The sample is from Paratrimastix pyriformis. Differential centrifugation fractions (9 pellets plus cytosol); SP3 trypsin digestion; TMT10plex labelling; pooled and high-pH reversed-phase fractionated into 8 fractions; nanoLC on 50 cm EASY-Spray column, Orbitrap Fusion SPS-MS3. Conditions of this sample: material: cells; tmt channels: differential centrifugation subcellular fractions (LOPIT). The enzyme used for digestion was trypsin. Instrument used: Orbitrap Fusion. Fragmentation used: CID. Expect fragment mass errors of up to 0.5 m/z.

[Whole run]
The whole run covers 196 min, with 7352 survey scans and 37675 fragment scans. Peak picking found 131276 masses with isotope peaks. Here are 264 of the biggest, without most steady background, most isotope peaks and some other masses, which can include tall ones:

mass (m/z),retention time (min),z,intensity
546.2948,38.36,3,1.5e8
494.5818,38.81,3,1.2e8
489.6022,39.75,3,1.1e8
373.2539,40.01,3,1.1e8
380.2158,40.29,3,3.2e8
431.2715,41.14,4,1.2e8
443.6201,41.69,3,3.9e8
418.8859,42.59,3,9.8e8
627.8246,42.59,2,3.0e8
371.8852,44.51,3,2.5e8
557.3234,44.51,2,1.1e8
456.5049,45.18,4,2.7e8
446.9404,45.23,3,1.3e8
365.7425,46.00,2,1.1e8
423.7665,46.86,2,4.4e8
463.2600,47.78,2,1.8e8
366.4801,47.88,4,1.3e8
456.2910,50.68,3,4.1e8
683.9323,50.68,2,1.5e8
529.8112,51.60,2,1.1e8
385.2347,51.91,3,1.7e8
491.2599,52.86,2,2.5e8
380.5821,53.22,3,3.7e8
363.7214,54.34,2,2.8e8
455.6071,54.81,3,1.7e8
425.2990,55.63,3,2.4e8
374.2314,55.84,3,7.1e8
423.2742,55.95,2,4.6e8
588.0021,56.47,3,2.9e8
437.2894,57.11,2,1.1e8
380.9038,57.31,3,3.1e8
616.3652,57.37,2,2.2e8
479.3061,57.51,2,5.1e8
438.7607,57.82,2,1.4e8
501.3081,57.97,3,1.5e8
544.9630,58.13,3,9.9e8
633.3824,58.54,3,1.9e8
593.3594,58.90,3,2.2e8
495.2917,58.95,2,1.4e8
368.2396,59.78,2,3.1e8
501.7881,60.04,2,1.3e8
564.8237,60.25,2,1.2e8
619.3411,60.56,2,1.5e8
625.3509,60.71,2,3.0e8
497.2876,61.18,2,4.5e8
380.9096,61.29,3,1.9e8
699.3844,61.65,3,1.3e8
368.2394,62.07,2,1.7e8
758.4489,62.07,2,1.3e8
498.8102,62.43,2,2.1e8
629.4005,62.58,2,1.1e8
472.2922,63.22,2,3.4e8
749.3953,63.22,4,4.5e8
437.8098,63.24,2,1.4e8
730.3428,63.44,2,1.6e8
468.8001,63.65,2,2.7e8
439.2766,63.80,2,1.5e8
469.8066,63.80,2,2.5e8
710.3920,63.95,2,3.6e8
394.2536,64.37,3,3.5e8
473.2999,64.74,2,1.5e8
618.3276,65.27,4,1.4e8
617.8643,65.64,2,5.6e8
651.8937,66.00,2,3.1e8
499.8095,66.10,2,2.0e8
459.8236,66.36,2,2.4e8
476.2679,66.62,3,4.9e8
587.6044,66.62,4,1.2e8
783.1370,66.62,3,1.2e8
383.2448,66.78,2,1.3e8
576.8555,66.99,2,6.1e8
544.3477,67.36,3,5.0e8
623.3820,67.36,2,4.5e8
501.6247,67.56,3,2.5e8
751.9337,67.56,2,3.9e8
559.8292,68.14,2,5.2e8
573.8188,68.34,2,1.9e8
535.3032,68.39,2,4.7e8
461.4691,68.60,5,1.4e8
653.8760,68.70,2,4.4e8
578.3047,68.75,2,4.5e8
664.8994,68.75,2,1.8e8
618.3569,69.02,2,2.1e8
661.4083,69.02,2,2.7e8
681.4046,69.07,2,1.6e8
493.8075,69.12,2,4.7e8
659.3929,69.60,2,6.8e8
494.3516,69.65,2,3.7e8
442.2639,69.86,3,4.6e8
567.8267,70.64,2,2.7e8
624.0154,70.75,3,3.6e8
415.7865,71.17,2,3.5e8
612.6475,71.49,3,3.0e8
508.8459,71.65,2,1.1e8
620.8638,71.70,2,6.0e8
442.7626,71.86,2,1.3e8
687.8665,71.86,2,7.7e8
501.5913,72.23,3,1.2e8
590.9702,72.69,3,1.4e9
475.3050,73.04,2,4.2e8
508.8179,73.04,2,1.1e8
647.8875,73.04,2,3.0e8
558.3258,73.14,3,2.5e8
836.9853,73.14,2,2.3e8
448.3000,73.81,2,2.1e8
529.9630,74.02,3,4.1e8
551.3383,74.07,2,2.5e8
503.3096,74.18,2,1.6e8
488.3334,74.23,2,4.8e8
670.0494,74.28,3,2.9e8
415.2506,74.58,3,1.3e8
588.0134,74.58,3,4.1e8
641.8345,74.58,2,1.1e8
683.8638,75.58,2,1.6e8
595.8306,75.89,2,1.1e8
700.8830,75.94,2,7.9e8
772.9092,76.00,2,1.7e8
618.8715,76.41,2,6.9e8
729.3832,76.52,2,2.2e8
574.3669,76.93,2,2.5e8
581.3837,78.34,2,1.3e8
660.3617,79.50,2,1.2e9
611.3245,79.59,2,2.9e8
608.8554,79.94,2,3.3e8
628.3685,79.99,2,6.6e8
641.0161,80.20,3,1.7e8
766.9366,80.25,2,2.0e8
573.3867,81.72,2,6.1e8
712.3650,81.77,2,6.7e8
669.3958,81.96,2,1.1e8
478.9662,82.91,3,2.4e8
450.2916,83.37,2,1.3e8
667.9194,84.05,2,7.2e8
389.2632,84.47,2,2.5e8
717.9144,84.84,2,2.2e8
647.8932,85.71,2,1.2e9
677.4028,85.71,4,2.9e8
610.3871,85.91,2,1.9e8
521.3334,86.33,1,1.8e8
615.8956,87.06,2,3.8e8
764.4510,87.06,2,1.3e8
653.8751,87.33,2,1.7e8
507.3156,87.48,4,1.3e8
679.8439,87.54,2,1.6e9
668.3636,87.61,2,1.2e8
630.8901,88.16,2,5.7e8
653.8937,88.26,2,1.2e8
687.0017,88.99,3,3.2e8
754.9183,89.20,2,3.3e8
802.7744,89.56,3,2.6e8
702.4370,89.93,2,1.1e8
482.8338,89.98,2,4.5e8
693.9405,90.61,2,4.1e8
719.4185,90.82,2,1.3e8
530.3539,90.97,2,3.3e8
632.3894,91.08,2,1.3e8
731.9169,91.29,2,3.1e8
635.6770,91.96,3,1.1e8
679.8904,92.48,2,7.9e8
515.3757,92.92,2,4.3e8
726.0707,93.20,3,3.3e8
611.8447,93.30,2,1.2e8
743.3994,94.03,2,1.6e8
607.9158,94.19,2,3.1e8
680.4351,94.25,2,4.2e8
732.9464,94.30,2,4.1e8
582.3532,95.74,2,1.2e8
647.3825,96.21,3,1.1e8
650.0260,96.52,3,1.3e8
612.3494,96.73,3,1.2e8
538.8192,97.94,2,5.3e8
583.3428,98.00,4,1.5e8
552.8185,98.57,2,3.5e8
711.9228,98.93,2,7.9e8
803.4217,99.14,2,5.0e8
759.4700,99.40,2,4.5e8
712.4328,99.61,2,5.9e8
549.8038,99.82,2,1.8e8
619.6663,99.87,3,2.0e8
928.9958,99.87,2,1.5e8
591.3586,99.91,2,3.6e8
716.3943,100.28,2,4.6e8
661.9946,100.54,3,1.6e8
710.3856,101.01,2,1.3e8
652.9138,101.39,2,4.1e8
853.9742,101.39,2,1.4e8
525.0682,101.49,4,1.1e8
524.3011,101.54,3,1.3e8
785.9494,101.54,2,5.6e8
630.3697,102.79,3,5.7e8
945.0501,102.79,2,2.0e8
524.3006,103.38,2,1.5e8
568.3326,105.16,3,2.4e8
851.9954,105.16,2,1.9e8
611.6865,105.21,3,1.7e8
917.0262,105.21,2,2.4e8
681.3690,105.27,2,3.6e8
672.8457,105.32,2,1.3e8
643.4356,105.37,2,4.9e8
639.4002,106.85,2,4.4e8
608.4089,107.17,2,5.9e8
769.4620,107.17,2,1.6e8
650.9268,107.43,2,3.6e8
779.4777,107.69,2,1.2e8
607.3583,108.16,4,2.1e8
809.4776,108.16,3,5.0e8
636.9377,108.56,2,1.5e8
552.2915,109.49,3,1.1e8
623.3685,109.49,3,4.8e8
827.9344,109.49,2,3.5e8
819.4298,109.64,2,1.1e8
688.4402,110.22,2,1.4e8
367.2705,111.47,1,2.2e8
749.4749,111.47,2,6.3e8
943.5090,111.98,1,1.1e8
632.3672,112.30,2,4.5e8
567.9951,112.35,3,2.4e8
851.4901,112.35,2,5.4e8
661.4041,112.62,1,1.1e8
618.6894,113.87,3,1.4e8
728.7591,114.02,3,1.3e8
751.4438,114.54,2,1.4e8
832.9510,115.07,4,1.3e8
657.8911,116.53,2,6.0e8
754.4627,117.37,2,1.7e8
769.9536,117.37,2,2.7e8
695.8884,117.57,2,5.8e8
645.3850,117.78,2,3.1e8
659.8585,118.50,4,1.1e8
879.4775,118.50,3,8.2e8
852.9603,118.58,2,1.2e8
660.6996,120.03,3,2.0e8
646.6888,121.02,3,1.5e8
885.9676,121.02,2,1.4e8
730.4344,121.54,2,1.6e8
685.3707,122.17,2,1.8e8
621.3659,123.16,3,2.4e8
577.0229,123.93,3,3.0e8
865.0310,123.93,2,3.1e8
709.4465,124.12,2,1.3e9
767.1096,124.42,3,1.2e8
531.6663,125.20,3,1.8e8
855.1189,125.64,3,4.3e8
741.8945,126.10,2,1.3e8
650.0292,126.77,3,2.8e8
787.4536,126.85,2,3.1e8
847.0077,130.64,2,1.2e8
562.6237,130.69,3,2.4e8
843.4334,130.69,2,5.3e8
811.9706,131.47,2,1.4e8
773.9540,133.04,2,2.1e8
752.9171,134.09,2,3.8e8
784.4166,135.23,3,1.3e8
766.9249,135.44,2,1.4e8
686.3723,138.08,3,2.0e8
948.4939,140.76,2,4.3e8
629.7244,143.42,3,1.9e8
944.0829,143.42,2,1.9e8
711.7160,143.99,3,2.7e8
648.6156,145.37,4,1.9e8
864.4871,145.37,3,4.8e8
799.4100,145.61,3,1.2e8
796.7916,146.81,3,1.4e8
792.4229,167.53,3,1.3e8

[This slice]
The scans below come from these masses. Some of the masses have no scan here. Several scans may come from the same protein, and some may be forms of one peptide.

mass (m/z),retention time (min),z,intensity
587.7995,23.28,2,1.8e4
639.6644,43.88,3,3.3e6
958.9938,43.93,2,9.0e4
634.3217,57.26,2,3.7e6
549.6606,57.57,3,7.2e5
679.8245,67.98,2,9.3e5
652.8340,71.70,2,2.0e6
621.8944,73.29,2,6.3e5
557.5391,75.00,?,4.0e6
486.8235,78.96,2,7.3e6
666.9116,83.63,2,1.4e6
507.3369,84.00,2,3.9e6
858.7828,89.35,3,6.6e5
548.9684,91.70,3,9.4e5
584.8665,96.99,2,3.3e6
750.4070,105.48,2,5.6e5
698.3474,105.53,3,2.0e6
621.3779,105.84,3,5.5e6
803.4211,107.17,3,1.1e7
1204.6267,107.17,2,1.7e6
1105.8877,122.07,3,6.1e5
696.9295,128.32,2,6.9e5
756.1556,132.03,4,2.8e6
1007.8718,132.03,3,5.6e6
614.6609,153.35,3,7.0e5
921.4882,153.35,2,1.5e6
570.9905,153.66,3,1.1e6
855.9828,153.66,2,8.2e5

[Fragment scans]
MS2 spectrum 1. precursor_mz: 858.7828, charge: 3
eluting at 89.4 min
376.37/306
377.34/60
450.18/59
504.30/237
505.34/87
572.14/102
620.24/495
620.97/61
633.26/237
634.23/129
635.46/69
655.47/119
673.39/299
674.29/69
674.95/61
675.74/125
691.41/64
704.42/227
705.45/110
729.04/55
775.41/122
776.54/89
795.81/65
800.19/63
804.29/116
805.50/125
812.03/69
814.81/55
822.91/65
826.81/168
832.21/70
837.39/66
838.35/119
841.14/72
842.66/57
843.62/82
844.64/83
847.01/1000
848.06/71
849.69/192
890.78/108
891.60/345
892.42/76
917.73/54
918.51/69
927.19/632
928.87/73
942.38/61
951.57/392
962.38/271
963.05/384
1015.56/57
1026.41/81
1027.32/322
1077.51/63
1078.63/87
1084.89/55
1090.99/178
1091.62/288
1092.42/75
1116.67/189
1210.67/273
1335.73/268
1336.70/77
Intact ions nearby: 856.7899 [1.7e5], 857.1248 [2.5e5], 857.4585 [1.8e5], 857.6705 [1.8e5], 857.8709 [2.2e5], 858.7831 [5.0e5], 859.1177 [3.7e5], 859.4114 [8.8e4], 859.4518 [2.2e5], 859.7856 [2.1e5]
Top hit: (+229.16)-LAGTLGRPEDGGSSTGTDGASIGLR, moderate, 80%; other, very weak, 20%
Fragment matches:
- 620.24: b10(2+)
- 951.57: b18(2+)
- 673.39: y7
- 1335.73: y15
- 1116.67: y24(2+)
- 655.47: y7-18
- 572.14: b4
- 843.62: b16(2+)
- 674.29: y7+i
- 1015.56: b20(2+)

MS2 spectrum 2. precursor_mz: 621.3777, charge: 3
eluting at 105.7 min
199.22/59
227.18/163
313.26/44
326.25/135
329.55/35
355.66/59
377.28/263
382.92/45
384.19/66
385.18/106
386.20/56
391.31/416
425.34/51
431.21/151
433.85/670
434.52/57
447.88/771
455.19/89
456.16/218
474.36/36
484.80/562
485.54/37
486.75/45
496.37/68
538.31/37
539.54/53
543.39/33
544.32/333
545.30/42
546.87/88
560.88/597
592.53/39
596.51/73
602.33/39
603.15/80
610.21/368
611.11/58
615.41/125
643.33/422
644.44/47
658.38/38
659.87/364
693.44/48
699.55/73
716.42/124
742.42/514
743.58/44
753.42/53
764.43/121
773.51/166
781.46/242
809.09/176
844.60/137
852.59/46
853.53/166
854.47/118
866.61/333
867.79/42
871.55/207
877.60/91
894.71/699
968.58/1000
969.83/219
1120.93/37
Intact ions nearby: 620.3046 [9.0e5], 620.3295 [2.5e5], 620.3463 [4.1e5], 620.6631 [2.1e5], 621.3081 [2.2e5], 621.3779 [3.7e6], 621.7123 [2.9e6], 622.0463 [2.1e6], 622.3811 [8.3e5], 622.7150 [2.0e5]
Top hit: (+229.16)-RPGIGAIPEVVLNAAR, very strong, 99%
Fragment matches:
- 968.58: y9
- 447.88: b7(2+)
- 894.71: b7
- 560.88: b9(2+)
- 484.80: y9(2+)
- 742.42: y7
- 643.33: y6
- 391.31: b6(2+)
- 610.21: b10(2+)
- 659.87: b11(2+)
- 866.61: a7
- 544.32: y5
- 781.46: b6
- 871.55: y8
- 809.09: b14(2+)
- 773.51: b13(2+)
- 431.21: y4
- 844.60: b15(2+)
- 615.41: p-18(3+)
- 716.42: b12(2+)
- 764.43: b6-17 or b13-18(2+)
- 877.60: b7-17
- 496.37: b8(2+)
- 693.44: b5-17
- 644.44: y6+i
- 743.58: y7+i
- 545.30: y5+i

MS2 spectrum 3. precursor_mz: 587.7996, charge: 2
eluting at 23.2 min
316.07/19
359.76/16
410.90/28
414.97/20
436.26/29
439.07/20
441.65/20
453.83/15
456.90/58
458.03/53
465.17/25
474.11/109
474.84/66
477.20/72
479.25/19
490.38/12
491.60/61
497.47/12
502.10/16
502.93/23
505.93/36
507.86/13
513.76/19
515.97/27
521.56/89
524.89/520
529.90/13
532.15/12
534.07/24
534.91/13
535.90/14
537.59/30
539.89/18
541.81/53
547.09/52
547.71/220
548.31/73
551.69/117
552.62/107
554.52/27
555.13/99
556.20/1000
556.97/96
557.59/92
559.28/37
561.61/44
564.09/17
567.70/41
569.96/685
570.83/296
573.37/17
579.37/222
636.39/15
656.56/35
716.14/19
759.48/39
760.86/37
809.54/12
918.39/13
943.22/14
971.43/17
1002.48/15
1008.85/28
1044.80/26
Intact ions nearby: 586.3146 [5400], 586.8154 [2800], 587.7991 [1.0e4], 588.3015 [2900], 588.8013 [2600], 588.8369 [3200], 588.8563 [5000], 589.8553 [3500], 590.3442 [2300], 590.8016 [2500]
Top hit: no peptide assigned

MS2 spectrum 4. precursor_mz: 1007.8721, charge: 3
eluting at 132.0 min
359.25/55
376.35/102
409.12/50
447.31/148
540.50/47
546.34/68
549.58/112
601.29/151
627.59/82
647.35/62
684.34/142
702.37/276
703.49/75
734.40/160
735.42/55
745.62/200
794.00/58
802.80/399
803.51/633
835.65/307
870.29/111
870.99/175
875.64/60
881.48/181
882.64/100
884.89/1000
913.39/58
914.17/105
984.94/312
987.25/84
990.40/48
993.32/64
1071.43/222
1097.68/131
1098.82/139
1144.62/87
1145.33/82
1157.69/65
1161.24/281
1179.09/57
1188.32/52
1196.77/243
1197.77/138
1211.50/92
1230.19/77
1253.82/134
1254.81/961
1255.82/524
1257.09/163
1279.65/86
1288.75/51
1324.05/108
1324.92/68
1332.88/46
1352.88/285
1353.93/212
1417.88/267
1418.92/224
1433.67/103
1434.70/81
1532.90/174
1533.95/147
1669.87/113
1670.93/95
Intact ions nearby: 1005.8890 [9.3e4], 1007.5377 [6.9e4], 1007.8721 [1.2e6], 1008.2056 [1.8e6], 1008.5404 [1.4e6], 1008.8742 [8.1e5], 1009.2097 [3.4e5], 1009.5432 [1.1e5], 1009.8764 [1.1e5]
Top hit: (+229.16)-EIETPGQLVGVHDYPFEFSTVAK(+229.16), very strong, 99%
Fragment matches:
- 884.89: b14(2+) or y13(2+)
- 1254.81: y9
- 1255.82: y9+i
- 802.80: b13(2+)
- 835.65: y12(2+)
- 1352.88: b11
- 702.37: b4
- 1417.88: y10
- 1196.77: b9
- 1418.92: y10+i
- 1071.43: b17(2+)
- 1353.93: b11+i
- 745.62: b12(2+)
- 881.48: y6
- 1532.90: y11
- 734.40: y5
- 601.29: b3
- 447.31: y2
- 1533.95: y11+i
- 684.34: b4-18
- 1197.77: b9+i
- 1253.82: b10
- 1097.68: b8
- 1669.87: y12
- 549.58: b8(2+)
- 1324.05: b22(2+)
- 376.35: y1
- 882.64: y6+i
- 1670.93: y12+i
- 1211.50: y20(2+)
- 1144.62: b18(2+)
- 703.49: b4+i
- 546.34: y3
- 1157.69: y8
- 647.35: y4
- 875.64: b14-18(2+)
- 794.00: b13-18(2+)
- 913.39: y14(2+)
- 1179.09: b19-18(2+)
- 735.42: y5+i
- 1188.32: b19(2+)

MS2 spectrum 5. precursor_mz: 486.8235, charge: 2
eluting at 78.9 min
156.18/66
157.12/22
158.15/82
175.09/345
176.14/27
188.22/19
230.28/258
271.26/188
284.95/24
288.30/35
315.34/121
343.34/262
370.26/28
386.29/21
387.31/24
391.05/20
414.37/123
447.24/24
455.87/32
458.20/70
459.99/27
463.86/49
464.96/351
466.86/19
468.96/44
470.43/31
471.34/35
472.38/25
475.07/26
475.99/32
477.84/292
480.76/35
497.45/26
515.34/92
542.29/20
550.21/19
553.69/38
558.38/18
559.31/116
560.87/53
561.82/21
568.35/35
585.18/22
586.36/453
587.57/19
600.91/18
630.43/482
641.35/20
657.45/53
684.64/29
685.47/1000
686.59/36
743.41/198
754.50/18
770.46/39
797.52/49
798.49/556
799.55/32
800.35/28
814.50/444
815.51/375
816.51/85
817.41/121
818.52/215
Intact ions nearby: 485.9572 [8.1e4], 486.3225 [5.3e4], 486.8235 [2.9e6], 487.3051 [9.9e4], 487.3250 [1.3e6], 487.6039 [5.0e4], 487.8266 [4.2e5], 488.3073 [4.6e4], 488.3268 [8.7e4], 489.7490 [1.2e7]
Top hit: (+229.16)-LATAVLR, very strong, 99%
Fragment matches:
- 685.47: b5
- 798.49: b6
- 630.43: y6
- 586.36: b4
- 175.09: y1
- 477.84: p-18(2+)
- 343.34: b1
- 271.26: y2-17 or y5-18(2+)
- 414.37: b2
- 315.34: a1
- 559.31: y5
- 515.34: b3
- 158.15: y1-17
- 657.45: a5
- 686.59: b5+i
- 288.30: y2
- 568.35: b4-18
- 799.55: b6+i
- 370.26: y3-17
- 497.45: b3-18
- 387.31: y3
- 386.29: a2
- 542.29: y5-17

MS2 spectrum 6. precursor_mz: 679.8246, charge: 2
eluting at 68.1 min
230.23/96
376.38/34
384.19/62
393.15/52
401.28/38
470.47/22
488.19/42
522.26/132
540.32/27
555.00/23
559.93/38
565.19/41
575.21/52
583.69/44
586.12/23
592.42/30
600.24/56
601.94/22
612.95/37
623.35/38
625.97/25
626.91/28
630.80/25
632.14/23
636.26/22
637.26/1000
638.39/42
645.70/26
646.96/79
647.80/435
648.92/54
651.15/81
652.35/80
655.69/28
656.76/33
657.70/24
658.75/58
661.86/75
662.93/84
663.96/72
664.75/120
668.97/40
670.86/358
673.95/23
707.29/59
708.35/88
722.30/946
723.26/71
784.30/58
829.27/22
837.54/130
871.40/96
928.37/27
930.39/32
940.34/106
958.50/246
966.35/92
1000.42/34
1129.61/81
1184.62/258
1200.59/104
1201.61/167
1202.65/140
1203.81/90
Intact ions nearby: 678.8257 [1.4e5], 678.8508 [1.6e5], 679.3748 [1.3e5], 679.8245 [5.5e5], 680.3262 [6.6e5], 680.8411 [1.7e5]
Top hit: (+229.16)-YEDFSSPER, very strong, 99%
Fragment matches:
- 637.26: b3
- 722.30: y6
- 670.86: p-18(2+)
- 1184.62: b8
- 958.50: b6
- 522.26: b2
- 837.54: y7
- 940.34: b6-18
- 871.40: b5
- 966.35: y8
- 723.26: y6+i
- 384.19: y3-17
- 784.30: b4
- 575.21: y5
- 393.15: b1
- 638.39: b3+i
- 488.19: y4
- 401.28: y3
- 930.39: a6

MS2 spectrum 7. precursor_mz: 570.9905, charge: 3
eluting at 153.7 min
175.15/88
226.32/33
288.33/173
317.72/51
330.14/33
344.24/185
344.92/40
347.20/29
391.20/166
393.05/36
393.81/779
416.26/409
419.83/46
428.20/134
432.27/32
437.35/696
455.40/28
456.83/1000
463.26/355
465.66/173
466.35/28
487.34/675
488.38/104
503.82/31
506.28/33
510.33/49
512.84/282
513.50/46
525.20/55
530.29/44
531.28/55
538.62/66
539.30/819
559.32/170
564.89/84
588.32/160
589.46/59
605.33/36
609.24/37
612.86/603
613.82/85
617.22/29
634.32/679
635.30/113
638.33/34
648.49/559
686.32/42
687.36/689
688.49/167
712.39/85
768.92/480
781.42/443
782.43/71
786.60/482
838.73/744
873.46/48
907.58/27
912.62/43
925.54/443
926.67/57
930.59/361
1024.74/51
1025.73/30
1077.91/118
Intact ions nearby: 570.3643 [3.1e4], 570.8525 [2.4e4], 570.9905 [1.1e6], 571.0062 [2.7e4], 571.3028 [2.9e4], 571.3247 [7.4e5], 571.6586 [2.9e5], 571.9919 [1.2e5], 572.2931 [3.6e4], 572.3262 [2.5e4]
Top hit: (+229.16)-AMVGVVSGFFAQLR, very strong, 99%
Fragment matches:
- 456.83: b8-18(2+)
- 539.30: b9(2+)
- 838.73: y7
- 437.35: b7(2+)
- 687.36: b5
- 634.32: y5
- 487.34: y4
- 612.86: b10(2+)
- 648.49: b11(2+)
- 786.60: b6
- 768.92: b13(2+)
- 925.54: y8
- 781.42: y6
- 416.26: y3
- 930.59: b8
- 463.26: y8(2+)
- 512.84: y9(2+)
- 344.24: b5(2+)
- 465.66: b8(2+)
- 288.33: y2
- 688.49: b5+i
- 391.20: y6(2+)
- 588.32: b4
- 428.20: b7-18(2+)
- 635.30: y5+i
- 488.38: y4+i
- 175.15: y1
- 712.39: b12(2+)
- 782.43: y6+i
- 589.46: b4+i
- 926.67: y8+i
- 531.28: b3
- 1024.74: y9
- 317.72: y5(2+)
- 873.46: b7
- 419.83: y7(2+)
- 530.29: b9-18(2+)
- 912.62: b8-18
- 432.27: b2
- 1025.73: y9+i

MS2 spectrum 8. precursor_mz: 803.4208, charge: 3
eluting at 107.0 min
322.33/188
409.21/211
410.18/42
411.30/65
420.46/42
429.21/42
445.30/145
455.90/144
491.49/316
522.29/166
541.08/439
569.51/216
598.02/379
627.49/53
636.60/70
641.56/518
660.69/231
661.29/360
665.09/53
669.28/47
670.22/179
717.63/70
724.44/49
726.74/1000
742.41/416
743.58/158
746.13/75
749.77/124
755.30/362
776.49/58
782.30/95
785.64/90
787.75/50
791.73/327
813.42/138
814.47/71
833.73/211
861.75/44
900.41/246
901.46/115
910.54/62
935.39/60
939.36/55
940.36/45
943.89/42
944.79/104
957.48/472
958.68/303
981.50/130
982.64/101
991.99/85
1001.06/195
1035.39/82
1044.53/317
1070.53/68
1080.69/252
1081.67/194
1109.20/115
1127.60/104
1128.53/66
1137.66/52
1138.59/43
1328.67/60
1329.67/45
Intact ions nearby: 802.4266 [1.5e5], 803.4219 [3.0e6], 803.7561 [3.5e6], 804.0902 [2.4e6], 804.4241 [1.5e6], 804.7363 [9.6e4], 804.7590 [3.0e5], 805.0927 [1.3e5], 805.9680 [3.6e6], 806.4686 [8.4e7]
Top hit: (+229.16)-GSAPVTPAAVGGSGLGSSGM(+15.99)LSFR, very strong, 99%
Fragment matches:
- 726.74: b15(2+)
- 641.56: b13(2+)
- 957.48: y9
- 541.08: b10(2+)
- 742.41: b6
- 598.02: b12(2+)
- 755.30: b16(2+)
- 1044.53: b22(2+)
- 491.49: b9(2+)
- 1080.69: b10
- 900.41: y8
- 569.51: b11(2+)
- 409.21: y3
- 1081.67: b10+i
- 322.33: y2
- 670.22: b14(2+)
- 522.29: y4
- 743.58: b6+i
- 445.30: b3
- 455.90: b8(2+)
- 813.42: y7
- 981.50: b9
- 749.77: y16(2+)
- 901.46: y8+i
- 1127.60: y11
- 785.64: y17(2+)
- 746.13: b16-18(2+)
- 814.47: y7+i
- 717.63: b15-18(2+)
- 636.60: y13(2+)
- 1070.53: y10
- 1128.53: y11+i
- 910.54: b8
- 1328.67: y14
- 776.49: y17-18(2+)
- 665.09: y14(2+)
- 627.49: y13-18(2+)
- 1137.66: b11
- 724.44: b6-18
- 669.28: y5
- 1329.67: y14+i
- 1138.59: b11+i
- 410.18: y3+i

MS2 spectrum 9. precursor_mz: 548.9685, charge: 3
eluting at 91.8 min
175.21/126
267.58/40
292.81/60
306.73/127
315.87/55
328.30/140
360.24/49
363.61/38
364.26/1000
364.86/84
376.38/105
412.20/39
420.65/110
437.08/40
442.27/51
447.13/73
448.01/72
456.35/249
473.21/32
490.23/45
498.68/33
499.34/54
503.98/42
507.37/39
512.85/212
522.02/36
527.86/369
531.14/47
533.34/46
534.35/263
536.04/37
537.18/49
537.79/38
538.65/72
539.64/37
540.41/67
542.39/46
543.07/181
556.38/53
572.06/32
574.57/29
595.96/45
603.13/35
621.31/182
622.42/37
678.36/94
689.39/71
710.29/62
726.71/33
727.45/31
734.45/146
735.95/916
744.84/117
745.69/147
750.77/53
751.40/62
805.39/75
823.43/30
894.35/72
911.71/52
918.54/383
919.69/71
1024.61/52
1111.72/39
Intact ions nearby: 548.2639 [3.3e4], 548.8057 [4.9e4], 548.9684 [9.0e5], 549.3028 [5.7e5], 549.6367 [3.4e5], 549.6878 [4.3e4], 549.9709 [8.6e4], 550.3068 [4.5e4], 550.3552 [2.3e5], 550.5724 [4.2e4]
Top hit: (+229.16)-RPEDLALSPFDR, very strong, 99%
Fragment matches:
- 364.26: b4(2+)
- 735.95: b11(2+)
- 918.54: y8
- 534.35: y4
- 456.35: b6(2+)
- 512.85: b7(2+)
- 621.31: y5
- 543.07: p-18(3+)
- 734.45: y6
- 306.73: b3(2+)
- 175.21: y1
- 420.65: b5(2+)
- 678.36: b10(2+)
- 805.39: y7
- 919.69: y8+i
- 556.38: b8(2+)
- 911.71: b6
- 1024.61: b7
- 1111.72: b8
- 622.42: y5+i
- 727.45: b4

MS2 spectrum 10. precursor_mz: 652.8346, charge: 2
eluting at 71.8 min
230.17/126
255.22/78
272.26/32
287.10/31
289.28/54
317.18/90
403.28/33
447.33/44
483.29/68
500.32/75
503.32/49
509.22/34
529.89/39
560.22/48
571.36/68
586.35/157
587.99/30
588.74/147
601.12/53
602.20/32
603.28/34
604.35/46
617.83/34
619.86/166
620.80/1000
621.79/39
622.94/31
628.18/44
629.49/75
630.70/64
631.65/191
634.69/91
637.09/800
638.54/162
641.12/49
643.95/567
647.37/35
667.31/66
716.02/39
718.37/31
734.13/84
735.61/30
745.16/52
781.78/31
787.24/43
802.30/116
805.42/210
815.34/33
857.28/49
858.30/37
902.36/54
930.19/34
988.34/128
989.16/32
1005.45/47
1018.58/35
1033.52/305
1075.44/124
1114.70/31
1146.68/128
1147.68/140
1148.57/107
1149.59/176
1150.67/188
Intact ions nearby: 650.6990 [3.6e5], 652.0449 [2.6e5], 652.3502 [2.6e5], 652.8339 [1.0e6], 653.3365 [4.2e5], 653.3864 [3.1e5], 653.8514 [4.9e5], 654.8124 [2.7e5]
Top hit: (+229.16)-SWGSSAPMPR, very strong, 99%
Fragment matches:
- 643.95: p-18(2+)
- 1033.52: b8
- 805.42: b6
- 988.34: y9
- 802.30: y8
- 317.18: b1
- 734.13: b5
- 255.22: y2-17
- 500.32: y4
- 483.29: y4-17
- 571.36: y5
- 902.36: b7
- 289.28: a1
- 503.32: b2
- 560.22: b3
- 1005.45: a8
- 787.24: b6-18
- 647.37: b4
- 403.28: y3
- 272.26: y2
- 989.16: y9+i

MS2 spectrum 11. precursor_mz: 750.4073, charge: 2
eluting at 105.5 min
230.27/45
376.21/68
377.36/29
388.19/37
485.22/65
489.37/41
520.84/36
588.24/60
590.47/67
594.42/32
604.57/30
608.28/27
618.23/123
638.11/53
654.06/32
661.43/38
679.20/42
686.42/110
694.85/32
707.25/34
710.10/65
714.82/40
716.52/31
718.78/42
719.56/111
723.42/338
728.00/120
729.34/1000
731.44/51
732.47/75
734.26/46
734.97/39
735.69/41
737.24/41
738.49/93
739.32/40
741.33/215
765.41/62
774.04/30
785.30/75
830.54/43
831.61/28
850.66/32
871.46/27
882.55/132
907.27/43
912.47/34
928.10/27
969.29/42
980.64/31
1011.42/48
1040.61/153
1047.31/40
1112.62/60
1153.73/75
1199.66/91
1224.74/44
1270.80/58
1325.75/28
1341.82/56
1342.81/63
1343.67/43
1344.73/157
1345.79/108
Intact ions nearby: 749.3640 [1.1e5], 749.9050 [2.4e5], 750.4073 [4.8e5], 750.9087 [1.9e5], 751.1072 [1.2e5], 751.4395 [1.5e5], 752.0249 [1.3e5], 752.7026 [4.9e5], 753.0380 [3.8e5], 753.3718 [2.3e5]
Top hit: (+229.16)-ASTEFFGAIATR, very strong, 99%
Fragment matches:
- 741.33: p-18(2+)
- 1040.61: b8
- 882.55: y8
- 618.23: b4
- 1199.66: y11
- 1153.73: b9
- 590.47: a4
- 765.41: b5
- 1112.62: y10
- 1224.74: b10
- 489.37: b3
- 388.19: b2
- 912.47: b6
- 1325.75: b11

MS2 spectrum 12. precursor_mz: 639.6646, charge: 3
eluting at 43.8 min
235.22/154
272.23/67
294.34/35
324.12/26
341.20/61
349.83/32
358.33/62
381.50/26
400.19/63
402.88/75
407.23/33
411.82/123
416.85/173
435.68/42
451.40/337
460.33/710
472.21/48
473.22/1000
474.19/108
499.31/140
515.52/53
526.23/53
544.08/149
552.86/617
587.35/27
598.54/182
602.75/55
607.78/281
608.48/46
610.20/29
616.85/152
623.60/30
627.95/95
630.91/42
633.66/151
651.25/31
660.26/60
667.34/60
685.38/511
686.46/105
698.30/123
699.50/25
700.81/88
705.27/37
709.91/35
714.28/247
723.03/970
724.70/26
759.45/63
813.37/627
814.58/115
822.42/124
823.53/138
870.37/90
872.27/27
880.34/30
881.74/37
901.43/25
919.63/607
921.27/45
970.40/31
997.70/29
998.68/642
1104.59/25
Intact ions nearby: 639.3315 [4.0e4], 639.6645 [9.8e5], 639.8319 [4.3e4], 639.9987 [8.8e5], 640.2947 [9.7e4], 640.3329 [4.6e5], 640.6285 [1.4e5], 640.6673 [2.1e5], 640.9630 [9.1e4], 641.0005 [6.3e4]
Top hit: (+229.16)-QDPQDGQPHSVVQPR, very strong, 99%
Fragment matches:
- 473.22: b2
- 723.03: y13(2+)
- 460.33: y8(2+)
- 813.37: b5
- 552.86: y10(2+)
- 919.63: y8
- 685.38: y6
- 451.40: y8-18(2+)
- 607.78: b9-18(2+)
- 598.54: y5
- 616.85: b9(2+)
- 633.66: p-18(3+)
- 499.31: y4
- 823.53: b13(2+)
- 822.42: y7
- 698.30: b4
- 411.82: y7(2+)
- 474.19: b2+i
- 686.46: y6+i
- 870.37: b6
- 700.81: b11-18(2+)
- 272.23: y2
- 400.19: y3
- 759.45: b12(2+)
- 358.33: b1
- 667.34: y6-18
- 660.26: b10(2+)
- 709.91: b11(2+)
- 610.20: y11(2+)
- 1104.59: y10
- 699.50: b4+i

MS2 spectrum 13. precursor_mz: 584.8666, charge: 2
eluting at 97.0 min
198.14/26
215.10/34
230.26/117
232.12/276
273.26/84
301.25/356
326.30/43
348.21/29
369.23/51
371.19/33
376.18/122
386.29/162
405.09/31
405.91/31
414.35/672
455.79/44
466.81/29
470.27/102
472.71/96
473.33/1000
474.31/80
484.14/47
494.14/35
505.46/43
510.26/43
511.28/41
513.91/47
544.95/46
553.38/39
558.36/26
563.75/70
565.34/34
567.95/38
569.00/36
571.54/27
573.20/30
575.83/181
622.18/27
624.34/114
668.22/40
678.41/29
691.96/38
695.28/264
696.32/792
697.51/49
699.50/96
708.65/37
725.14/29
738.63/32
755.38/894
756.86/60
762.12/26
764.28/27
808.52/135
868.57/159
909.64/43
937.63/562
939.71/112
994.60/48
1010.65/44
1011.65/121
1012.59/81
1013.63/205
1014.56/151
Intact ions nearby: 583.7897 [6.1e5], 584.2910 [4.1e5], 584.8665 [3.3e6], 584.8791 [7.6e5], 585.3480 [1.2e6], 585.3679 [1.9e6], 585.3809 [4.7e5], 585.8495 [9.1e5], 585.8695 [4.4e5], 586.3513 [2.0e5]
Top hit: (+229.16)-AIPLALEGR, very strong, 99%
Fragment matches:
- 755.38: y7
- 414.35: b2
- 937.63: b7
- 301.25: b1
- 232.12: y2
- 575.83: p-18(2+)
- 386.29: a2
- 868.57: y8
- 808.52: b6
- 624.34: b4
- 273.26: a1
- 474.31: y4
- 994.60: b8
- 909.64: a7
- 215.10: y2-17

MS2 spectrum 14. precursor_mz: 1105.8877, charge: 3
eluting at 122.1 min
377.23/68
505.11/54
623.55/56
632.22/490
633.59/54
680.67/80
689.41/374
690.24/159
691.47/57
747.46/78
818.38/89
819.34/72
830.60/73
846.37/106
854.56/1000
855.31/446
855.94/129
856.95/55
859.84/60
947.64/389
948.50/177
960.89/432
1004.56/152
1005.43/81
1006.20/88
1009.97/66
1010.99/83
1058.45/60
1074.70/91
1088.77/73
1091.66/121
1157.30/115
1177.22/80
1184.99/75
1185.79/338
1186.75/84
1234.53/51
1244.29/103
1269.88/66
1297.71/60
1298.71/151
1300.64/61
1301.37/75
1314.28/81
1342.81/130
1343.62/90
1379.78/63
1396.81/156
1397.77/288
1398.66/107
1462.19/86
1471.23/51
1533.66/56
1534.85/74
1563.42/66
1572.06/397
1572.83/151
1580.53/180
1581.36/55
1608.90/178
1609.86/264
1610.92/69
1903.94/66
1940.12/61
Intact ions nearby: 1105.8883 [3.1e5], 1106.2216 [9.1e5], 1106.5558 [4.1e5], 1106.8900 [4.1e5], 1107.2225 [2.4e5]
Top hit: (+229.16)-FQQGGAEGPPVVPDTNDDRFEIAVSGIDR, very strong, 99%
Fragment matches:
- 854.56: y15(2+)
- 632.22: y11(2+)
- 960.89: y17(2+)
- 947.64: b7
- 689.41: y12(2+)
- 1608.90: b14
- 948.50: b7+i
- 1396.81: b12
- 1004.56: b8
- 855.94: b15(2+)
- 818.38: b6
- 1005.43: b8+i
- 747.46: b5
- 1088.77: y10-18
- 830.60: y8
- 377.23: b1
- 1009.97: y18(2+)
- 1379.78: b12-17
- 1297.71: b11
- 633.59: b3

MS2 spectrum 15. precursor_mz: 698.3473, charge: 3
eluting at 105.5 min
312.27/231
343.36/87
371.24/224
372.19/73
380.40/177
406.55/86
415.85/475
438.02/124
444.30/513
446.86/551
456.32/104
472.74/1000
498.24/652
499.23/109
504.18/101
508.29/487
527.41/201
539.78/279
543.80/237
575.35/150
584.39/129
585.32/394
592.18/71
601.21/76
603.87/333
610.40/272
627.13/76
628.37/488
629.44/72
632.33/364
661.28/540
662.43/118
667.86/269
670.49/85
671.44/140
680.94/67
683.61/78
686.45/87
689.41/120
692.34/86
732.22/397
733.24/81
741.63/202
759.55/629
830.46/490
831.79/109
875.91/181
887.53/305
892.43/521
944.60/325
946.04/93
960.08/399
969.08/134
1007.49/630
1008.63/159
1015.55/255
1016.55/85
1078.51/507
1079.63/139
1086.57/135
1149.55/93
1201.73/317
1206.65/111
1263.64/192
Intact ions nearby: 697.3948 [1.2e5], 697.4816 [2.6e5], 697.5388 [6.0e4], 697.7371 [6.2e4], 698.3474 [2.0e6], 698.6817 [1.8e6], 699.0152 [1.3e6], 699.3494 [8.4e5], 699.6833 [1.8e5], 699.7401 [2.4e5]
Top hit: (+229.16)-IIATMAGGAADC(+57.02)AYWHR, very strong, 99%
Fragment matches:
- 472.74: b8(2+)
- 498.24: y3
- 1007.49: y7
- 759.55: b5
- 446.86: y6(2+)
- 661.28: y4
- 892.43: y6
- 1078.51: y8
- 830.46: b6
- 628.37: b4
- 508.29: b9(2+)
- 960.08: b16(2+)
- 732.22: y5
- 632.33: y11(2+)
- 603.87: y10(2+)
- 944.60: b8
- 1201.73: b11
- 887.53: b7
- 539.78: y8(2+)
- 610.40: b4-18
- 667.86: y12(2+)
- 1015.55: b9
- 543.80: b10(2+)
- 312.27: y2
- 527.41: b3
- 1263.64: y11
- 875.91: y16(2+)
- 380.40: b5(2+)
- 1008.63: y7+i
- 575.35: y9(2+)
- 1079.63: y8+i
- 1086.57: b10
- 584.39: y16(3+)
- 662.43: y4+i
- 1206.65: y10
- 499.23: y3+i
- 456.32: b2
- 504.18: y7(2+)
- 1149.55: y9
- 343.36: b1
- 692.34: p-18(3+)
- 1016.55: b9+i
- 601.21: b11(2+)
- 629.44: b4+i
- 592.18: b11-18(2+)

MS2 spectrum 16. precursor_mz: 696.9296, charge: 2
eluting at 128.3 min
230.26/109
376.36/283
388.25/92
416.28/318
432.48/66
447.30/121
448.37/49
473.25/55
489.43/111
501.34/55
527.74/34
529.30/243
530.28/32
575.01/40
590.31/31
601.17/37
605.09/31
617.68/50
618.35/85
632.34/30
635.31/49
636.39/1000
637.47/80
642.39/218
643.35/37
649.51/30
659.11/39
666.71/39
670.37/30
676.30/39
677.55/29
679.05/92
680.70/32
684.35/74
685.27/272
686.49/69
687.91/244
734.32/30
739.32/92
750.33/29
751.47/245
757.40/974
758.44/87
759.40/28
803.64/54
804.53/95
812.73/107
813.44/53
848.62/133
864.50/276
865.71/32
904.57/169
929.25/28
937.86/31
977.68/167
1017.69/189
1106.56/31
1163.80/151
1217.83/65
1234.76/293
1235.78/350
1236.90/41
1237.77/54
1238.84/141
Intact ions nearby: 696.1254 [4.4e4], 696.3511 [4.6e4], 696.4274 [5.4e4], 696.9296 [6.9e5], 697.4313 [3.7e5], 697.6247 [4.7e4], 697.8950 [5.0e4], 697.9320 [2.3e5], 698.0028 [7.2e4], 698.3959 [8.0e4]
Top hit: (+229.16)-GEIIDFLK(+229.16), very strong, 99%
Fragment matches:
- 636.39: y3
- 757.40: b5
- 416.28: b2
- 376.36: y1
- 864.50: y5
- 751.47: y4
- 687.91: p-18(2+)
- 529.30: b3
- 642.39: b4
- 1017.69: b7
- 904.57: b6
- 977.68: y6
- 489.43: y2
- 388.25: a2
- 758.44: b5+i
- 618.35: y3-18
- 637.47: y3+i
- 501.34: a3
- 643.35: b4+i
- 530.28: b3+i

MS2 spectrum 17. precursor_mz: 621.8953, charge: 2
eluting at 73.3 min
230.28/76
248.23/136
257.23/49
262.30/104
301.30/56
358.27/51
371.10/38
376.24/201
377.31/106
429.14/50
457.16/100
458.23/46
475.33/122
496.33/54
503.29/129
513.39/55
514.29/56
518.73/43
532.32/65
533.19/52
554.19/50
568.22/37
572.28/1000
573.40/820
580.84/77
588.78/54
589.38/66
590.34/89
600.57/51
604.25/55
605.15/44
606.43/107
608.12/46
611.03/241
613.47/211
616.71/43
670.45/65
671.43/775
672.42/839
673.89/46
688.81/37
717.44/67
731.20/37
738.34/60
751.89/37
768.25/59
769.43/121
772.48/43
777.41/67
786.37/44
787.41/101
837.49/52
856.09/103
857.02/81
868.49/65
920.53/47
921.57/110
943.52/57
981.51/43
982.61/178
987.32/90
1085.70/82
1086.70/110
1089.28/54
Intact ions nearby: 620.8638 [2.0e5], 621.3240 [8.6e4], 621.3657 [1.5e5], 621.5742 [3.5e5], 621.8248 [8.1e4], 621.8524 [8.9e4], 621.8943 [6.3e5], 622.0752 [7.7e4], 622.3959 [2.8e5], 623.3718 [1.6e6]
Top hit: (+229.16)-AGVDPVVK(+229.16), moderate, 70%; other, very weak, 30%
Fragment matches:
- 572.28: b4
- 671.43: y4
- 376.24: y1
- 475.33: y2
- 769.43: y5-17
- 457.16: b3
- 868.49: y6-17
- 301.30: b1
- 554.19: b4-18
- 786.37: y5

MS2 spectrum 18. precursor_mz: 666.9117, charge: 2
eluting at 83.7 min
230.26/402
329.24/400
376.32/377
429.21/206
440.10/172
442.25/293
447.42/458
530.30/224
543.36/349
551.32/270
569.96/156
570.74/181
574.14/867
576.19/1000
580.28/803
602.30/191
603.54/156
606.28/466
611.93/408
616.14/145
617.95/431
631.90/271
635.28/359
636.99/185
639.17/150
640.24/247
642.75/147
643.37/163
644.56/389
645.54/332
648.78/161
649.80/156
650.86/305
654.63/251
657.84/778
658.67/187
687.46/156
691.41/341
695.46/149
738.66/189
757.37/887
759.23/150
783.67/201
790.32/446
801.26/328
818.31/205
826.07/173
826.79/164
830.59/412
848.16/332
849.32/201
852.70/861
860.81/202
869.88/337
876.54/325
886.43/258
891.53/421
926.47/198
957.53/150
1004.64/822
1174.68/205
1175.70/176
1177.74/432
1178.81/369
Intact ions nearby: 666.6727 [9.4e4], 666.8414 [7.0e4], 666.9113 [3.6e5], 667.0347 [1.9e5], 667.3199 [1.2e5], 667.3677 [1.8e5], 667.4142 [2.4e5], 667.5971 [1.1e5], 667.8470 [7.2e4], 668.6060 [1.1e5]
Top hit: (+229.16)-VLTVDEAK(+229.16), very strong, 99%
Fragment matches:
- 757.37: b5
- 1004.64: y7
- 657.84: p-18(2+)
- 447.42: y2
- 790.32: y5
- 891.53: y6
- 329.24: b1
- 376.32: y1
- 543.36: b3
- 691.41: y4
- 442.25: b2
- 886.43: b6
- 957.53: b7

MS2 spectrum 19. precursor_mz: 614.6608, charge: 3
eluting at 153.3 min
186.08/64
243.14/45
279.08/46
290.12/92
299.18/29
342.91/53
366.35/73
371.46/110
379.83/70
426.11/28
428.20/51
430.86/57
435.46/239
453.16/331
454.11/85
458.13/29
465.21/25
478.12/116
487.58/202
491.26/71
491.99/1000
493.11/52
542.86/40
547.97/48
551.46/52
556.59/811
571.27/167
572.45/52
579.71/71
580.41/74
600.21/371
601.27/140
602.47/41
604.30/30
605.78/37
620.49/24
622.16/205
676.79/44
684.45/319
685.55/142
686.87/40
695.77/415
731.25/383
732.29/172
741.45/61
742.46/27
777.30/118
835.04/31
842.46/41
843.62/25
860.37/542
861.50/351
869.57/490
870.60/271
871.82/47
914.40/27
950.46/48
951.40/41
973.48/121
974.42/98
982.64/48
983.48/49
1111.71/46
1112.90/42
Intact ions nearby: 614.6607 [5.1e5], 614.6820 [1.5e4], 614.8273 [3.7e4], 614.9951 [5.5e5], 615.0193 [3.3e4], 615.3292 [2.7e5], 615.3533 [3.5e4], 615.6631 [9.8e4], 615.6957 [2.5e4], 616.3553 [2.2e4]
Top hit: (+229.16)-VELLGQIEMFYDR, very strong, 99%
Fragment matches:
- 491.99: b7(2+)
- 556.59: b8(2+)
- 860.37: y6
- 869.57: b6
- 695.77: b10(2+)
- 731.25: y5
- 600.21: y4
- 861.50: y6+i
- 453.16: y3
- 684.45: b4
- 870.60: b6+i
- 435.46: b6(2+)
- 622.16: b9(2+)
- 487.58: y7(2+)
- 732.29: y5+i
- 685.55: b4+i
- 601.27: y4+i
- 973.48: y7
- 777.30: b11(2+)
- 478.12: y7-18(2+)
- 371.46: b5(2+)
- 290.12: y2
- 454.11: y3+i
- 579.71: y9(2+)
- 741.45: b5
- 430.86: y6(2+)
- 551.46: y8(2+)
- 982.64: b7
- 1111.71: b8
- 742.46: b5+i

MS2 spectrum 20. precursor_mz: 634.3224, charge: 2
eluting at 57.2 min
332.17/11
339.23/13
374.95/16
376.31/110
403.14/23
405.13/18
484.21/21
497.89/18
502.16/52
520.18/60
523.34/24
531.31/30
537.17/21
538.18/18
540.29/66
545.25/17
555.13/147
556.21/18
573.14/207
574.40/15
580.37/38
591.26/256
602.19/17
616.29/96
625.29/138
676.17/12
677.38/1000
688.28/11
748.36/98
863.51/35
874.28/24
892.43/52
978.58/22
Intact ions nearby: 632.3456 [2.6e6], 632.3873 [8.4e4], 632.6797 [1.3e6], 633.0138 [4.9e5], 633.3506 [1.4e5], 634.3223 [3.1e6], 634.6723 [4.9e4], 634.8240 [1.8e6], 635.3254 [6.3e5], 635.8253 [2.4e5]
Top hit: TSTDDAPGFK(+229.16), very strong, 99%
Fragment matches:
- 677.38: y4
- 591.26: b6
- 573.14: b6-18
- 625.29: p-18(2+)
- 376.31: y1
- 748.36: y5
- 540.29: y8(2+)
- 520.18: b5
- 892.43: b9
- 502.16: b5-18
- 580.37: y3
- 863.51: y6
- 531.31: y8-18(2+)
- 523.34: y2
- 874.28: b9-18
- 978.58: y7
- 405.13: b4
- 688.28: b7

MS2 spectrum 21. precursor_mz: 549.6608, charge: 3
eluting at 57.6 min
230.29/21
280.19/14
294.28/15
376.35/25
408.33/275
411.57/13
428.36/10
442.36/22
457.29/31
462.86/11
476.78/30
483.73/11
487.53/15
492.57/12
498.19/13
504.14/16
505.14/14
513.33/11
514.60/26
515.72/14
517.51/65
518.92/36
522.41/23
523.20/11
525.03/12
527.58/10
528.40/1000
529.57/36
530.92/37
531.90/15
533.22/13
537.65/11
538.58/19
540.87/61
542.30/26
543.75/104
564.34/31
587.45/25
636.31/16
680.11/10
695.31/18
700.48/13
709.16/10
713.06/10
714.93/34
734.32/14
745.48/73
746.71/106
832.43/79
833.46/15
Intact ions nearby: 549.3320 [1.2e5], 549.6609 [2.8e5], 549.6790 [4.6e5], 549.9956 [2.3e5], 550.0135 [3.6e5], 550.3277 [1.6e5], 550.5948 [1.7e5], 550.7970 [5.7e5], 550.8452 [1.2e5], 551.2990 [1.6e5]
Top hit: (+229.16)-K(+229.16)IDHMGMK(+229.16), very strong, 98%
Fragment matches:
- 408.33: b3(2+) or y5-17(2+)
- 543.75: p-18(3+)
- 832.43: y5
- 530.92: y7(2+)
- 564.34: y3
- 476.78: b4(2+)
- 542.30: b5(2+)
- 376.35: y1
- 587.45: b1
- 833.46: y5+i

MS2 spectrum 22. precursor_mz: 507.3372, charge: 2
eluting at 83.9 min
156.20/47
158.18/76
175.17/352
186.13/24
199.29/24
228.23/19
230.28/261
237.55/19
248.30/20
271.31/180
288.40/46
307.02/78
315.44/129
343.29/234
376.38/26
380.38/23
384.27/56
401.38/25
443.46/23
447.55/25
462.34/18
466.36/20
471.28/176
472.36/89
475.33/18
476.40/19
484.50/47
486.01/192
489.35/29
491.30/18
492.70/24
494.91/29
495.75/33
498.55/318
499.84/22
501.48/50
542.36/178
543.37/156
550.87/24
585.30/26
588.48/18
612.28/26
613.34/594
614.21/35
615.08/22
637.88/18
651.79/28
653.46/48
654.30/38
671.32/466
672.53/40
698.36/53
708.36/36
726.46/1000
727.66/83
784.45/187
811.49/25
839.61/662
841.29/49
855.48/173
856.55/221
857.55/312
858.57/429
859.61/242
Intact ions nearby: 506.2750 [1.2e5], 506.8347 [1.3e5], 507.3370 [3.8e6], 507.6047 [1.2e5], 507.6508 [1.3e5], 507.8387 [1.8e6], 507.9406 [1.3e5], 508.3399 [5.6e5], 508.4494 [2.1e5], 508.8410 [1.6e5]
Top hit: (+229.16)-LQAAILR, very strong, 99%
Fragment matches:
- 726.46: b5
- 839.61: b6
- 613.34: b4
- 671.32: y6
- 175.17: y1
- 498.55: p-18(2+)
- 343.29: b1
- 542.36: b3
- 471.28: b2
- 543.37: y5
- 472.36: y4
- 727.66: b5+i
- 158.18: y1-17
- 384.27: y3-17
- 653.46: y6-18
- 614.21: b4+i
- 401.38: y3
- 443.46: a2

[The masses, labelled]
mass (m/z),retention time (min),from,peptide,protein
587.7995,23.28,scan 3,not assigned,-
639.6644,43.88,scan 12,(+229.16)-QDPQDGQPHSVVQPR,1-phosphatidylinositol-3-phosphate 5-kinase (A0ABQ8UHQ3)
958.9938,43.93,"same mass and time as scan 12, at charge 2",(+229.16)-QDPQDGQPHSVVQPR,1-phosphatidylinositol-3-phosphate 5-kinase (A0ABQ8UHQ3)
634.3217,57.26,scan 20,TSTDDAPGFK(+229.16),Protein transport protein Sec61 subunit beta (A0ABQ8UJI8)
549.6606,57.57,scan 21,(+229.16)-K(+229.16)IDHMGMK(+229.16),Vacuolar protein sorting 26 (Vps26) (A0ABQ8U997)
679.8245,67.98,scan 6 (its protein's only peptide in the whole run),(+229.16)-YEDFSSPER,5-formyltetrahydrofolate cyclo-ligase (A0ABQ8UY11) (rests on one peptide)
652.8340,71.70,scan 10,(+229.16)-SWGSSAPMPR,ATP-dependent RNA helicase (A0ABQ8U5D4)
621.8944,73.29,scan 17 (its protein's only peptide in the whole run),(+229.16)-AGVDPVVK(+229.16) (uncertain),"Protocadherin Fat 1/2/3 (A0ABQ8UWD7), if the peptide is right (rests on one peptide)"
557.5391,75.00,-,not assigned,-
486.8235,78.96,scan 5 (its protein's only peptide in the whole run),(+229.16)-LATAVLR,GntP family permease (A0ABQ8U6Y8) (rests on one peptide)
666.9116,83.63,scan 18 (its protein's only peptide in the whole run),(+229.16)-VLTVDEAK(+229.16),Uncharacterized protein (A0ABQ8ULP2) (rests on one peptide)
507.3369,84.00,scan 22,(+229.16)-LQAAILR,1-phosphatidylinositol-3-phosphate 5-kinase (A0ABQ8UHQ3)
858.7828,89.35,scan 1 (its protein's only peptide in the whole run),(+229.16)-LAGTLGRPEDGGSSTGTDGASIGLR (uncertain),"Uncharacterized protein (A0ABQ8UZY8), if the peptide is right (rests on one peptide)"
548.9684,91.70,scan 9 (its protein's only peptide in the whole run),(+229.16)-RPEDLALSPFDR,mRNA (guanine-N(7))-methyltransferase (A0ABQ8US10) (rests on one peptide)
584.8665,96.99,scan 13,(+229.16)-AIPLALEGR,ATP-dependent RNA helicase (A0ABQ8U5D4)
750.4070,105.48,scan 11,(+229.16)-ASTEFFGAIATR,1-phosphatidylinositol-3-phosphate 5-kinase (A0ABQ8UHQ3)
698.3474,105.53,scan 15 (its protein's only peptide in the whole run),(+229.16)-IIATMAGGAADC(+57.02)AYWHR,Proteasome subunit beta (A0ABQ8URA7) (rests on one peptide)
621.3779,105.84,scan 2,(+229.16)-RPGIGAIPEVVLNAAR,1-phosphatidylinositol-3-phosphate 5-kinase (A0ABQ8UHQ3)
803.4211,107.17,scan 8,(+229.16)-GSAPVTPAAVGGSGLGSSGM(+15.99)LSFR,Protein transport protein Sec61 subunit beta (A0ABQ8UJI8)
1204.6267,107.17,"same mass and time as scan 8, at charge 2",(+229.16)-GSAPVTPAAVGGSGLGSSGM(+15.99)LSFR,Protein transport protein Sec61 subunit beta (A0ABQ8UJI8)
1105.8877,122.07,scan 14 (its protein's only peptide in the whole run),(+229.16)-FQQGGAEGPPVVPDTNDDRFEIAVSGIDR,Uncharacterized protein (A0ABQ8UNV4) (rests on one peptide)
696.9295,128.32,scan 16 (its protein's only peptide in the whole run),(+229.16)-GEIIDFLK(+229.16),Ser/thr phosphatase superfamily protein (A0ABQ8UHG6) (rests on one peptide)
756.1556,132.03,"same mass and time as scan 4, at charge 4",(+229.16)-EIETPGQLVGVHDYPFEFSTVAK(+229.16),Vacuolar protein sorting 26 (Vps26) (A0ABQ8U997)
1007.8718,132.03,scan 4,(+229.16)-EIETPGQLVGVHDYPFEFSTVAK(+229.16),Vacuolar protein sorting 26 (Vps26) (A0ABQ8U997)
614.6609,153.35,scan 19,(+229.16)-VELLGQIEMFYDR,Vacuolar protein sorting 26 (Vps26) (A0ABQ8U997)
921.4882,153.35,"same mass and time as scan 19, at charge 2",(+229.16)-VELLGQIEMFYDR,Vacuolar protein sorting 26 (Vps26) (A0ABQ8U997)
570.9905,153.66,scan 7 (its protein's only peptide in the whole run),(+229.16)-AMVGVVSGFFAQLR,StAR-related lipid transfer protein (A0ABQ8U8C8) (rests on one peptide)
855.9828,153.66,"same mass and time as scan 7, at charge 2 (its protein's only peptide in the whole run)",(+229.16)-AMVGVVSGFFAQLR,StAR-related lipid transfer protein (A0ABQ8U8C8) (rests on one peptide)

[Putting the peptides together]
- Scans 2, 11, 12 and 22: 4 peptides of 1-phosphatidylinositol-3-phosphate 5-kinase (PAPYR_8462, A0ABQ8UHQ3). These scans cover residues 1311-1322, 2500-2514, 2523-2529 and 2535-2550 of its 2588 residues.
- Scans 4, 19 and 21: 3 peptides of Vacuolar protein sorting 26 (Vps26) (PAPYR_9105, A0ABQ8U997). These scans cover residues 63-83 and 95-117 of its 301 residues.
- Scans 8 and 20: 2 peptides of Protein transport protein Sec61 subunit beta (PAPYR_7685, A0ABQ8UJI8). These scans cover residues 629-662 of its 689 residues.
- Scans 10 and 13: 2 peptides of ATP-dependent RNA helicase (PAPYR_10712, A0ABQ8U5D4). These scans cover residues 36-44 and 546-555 of its 800 residues.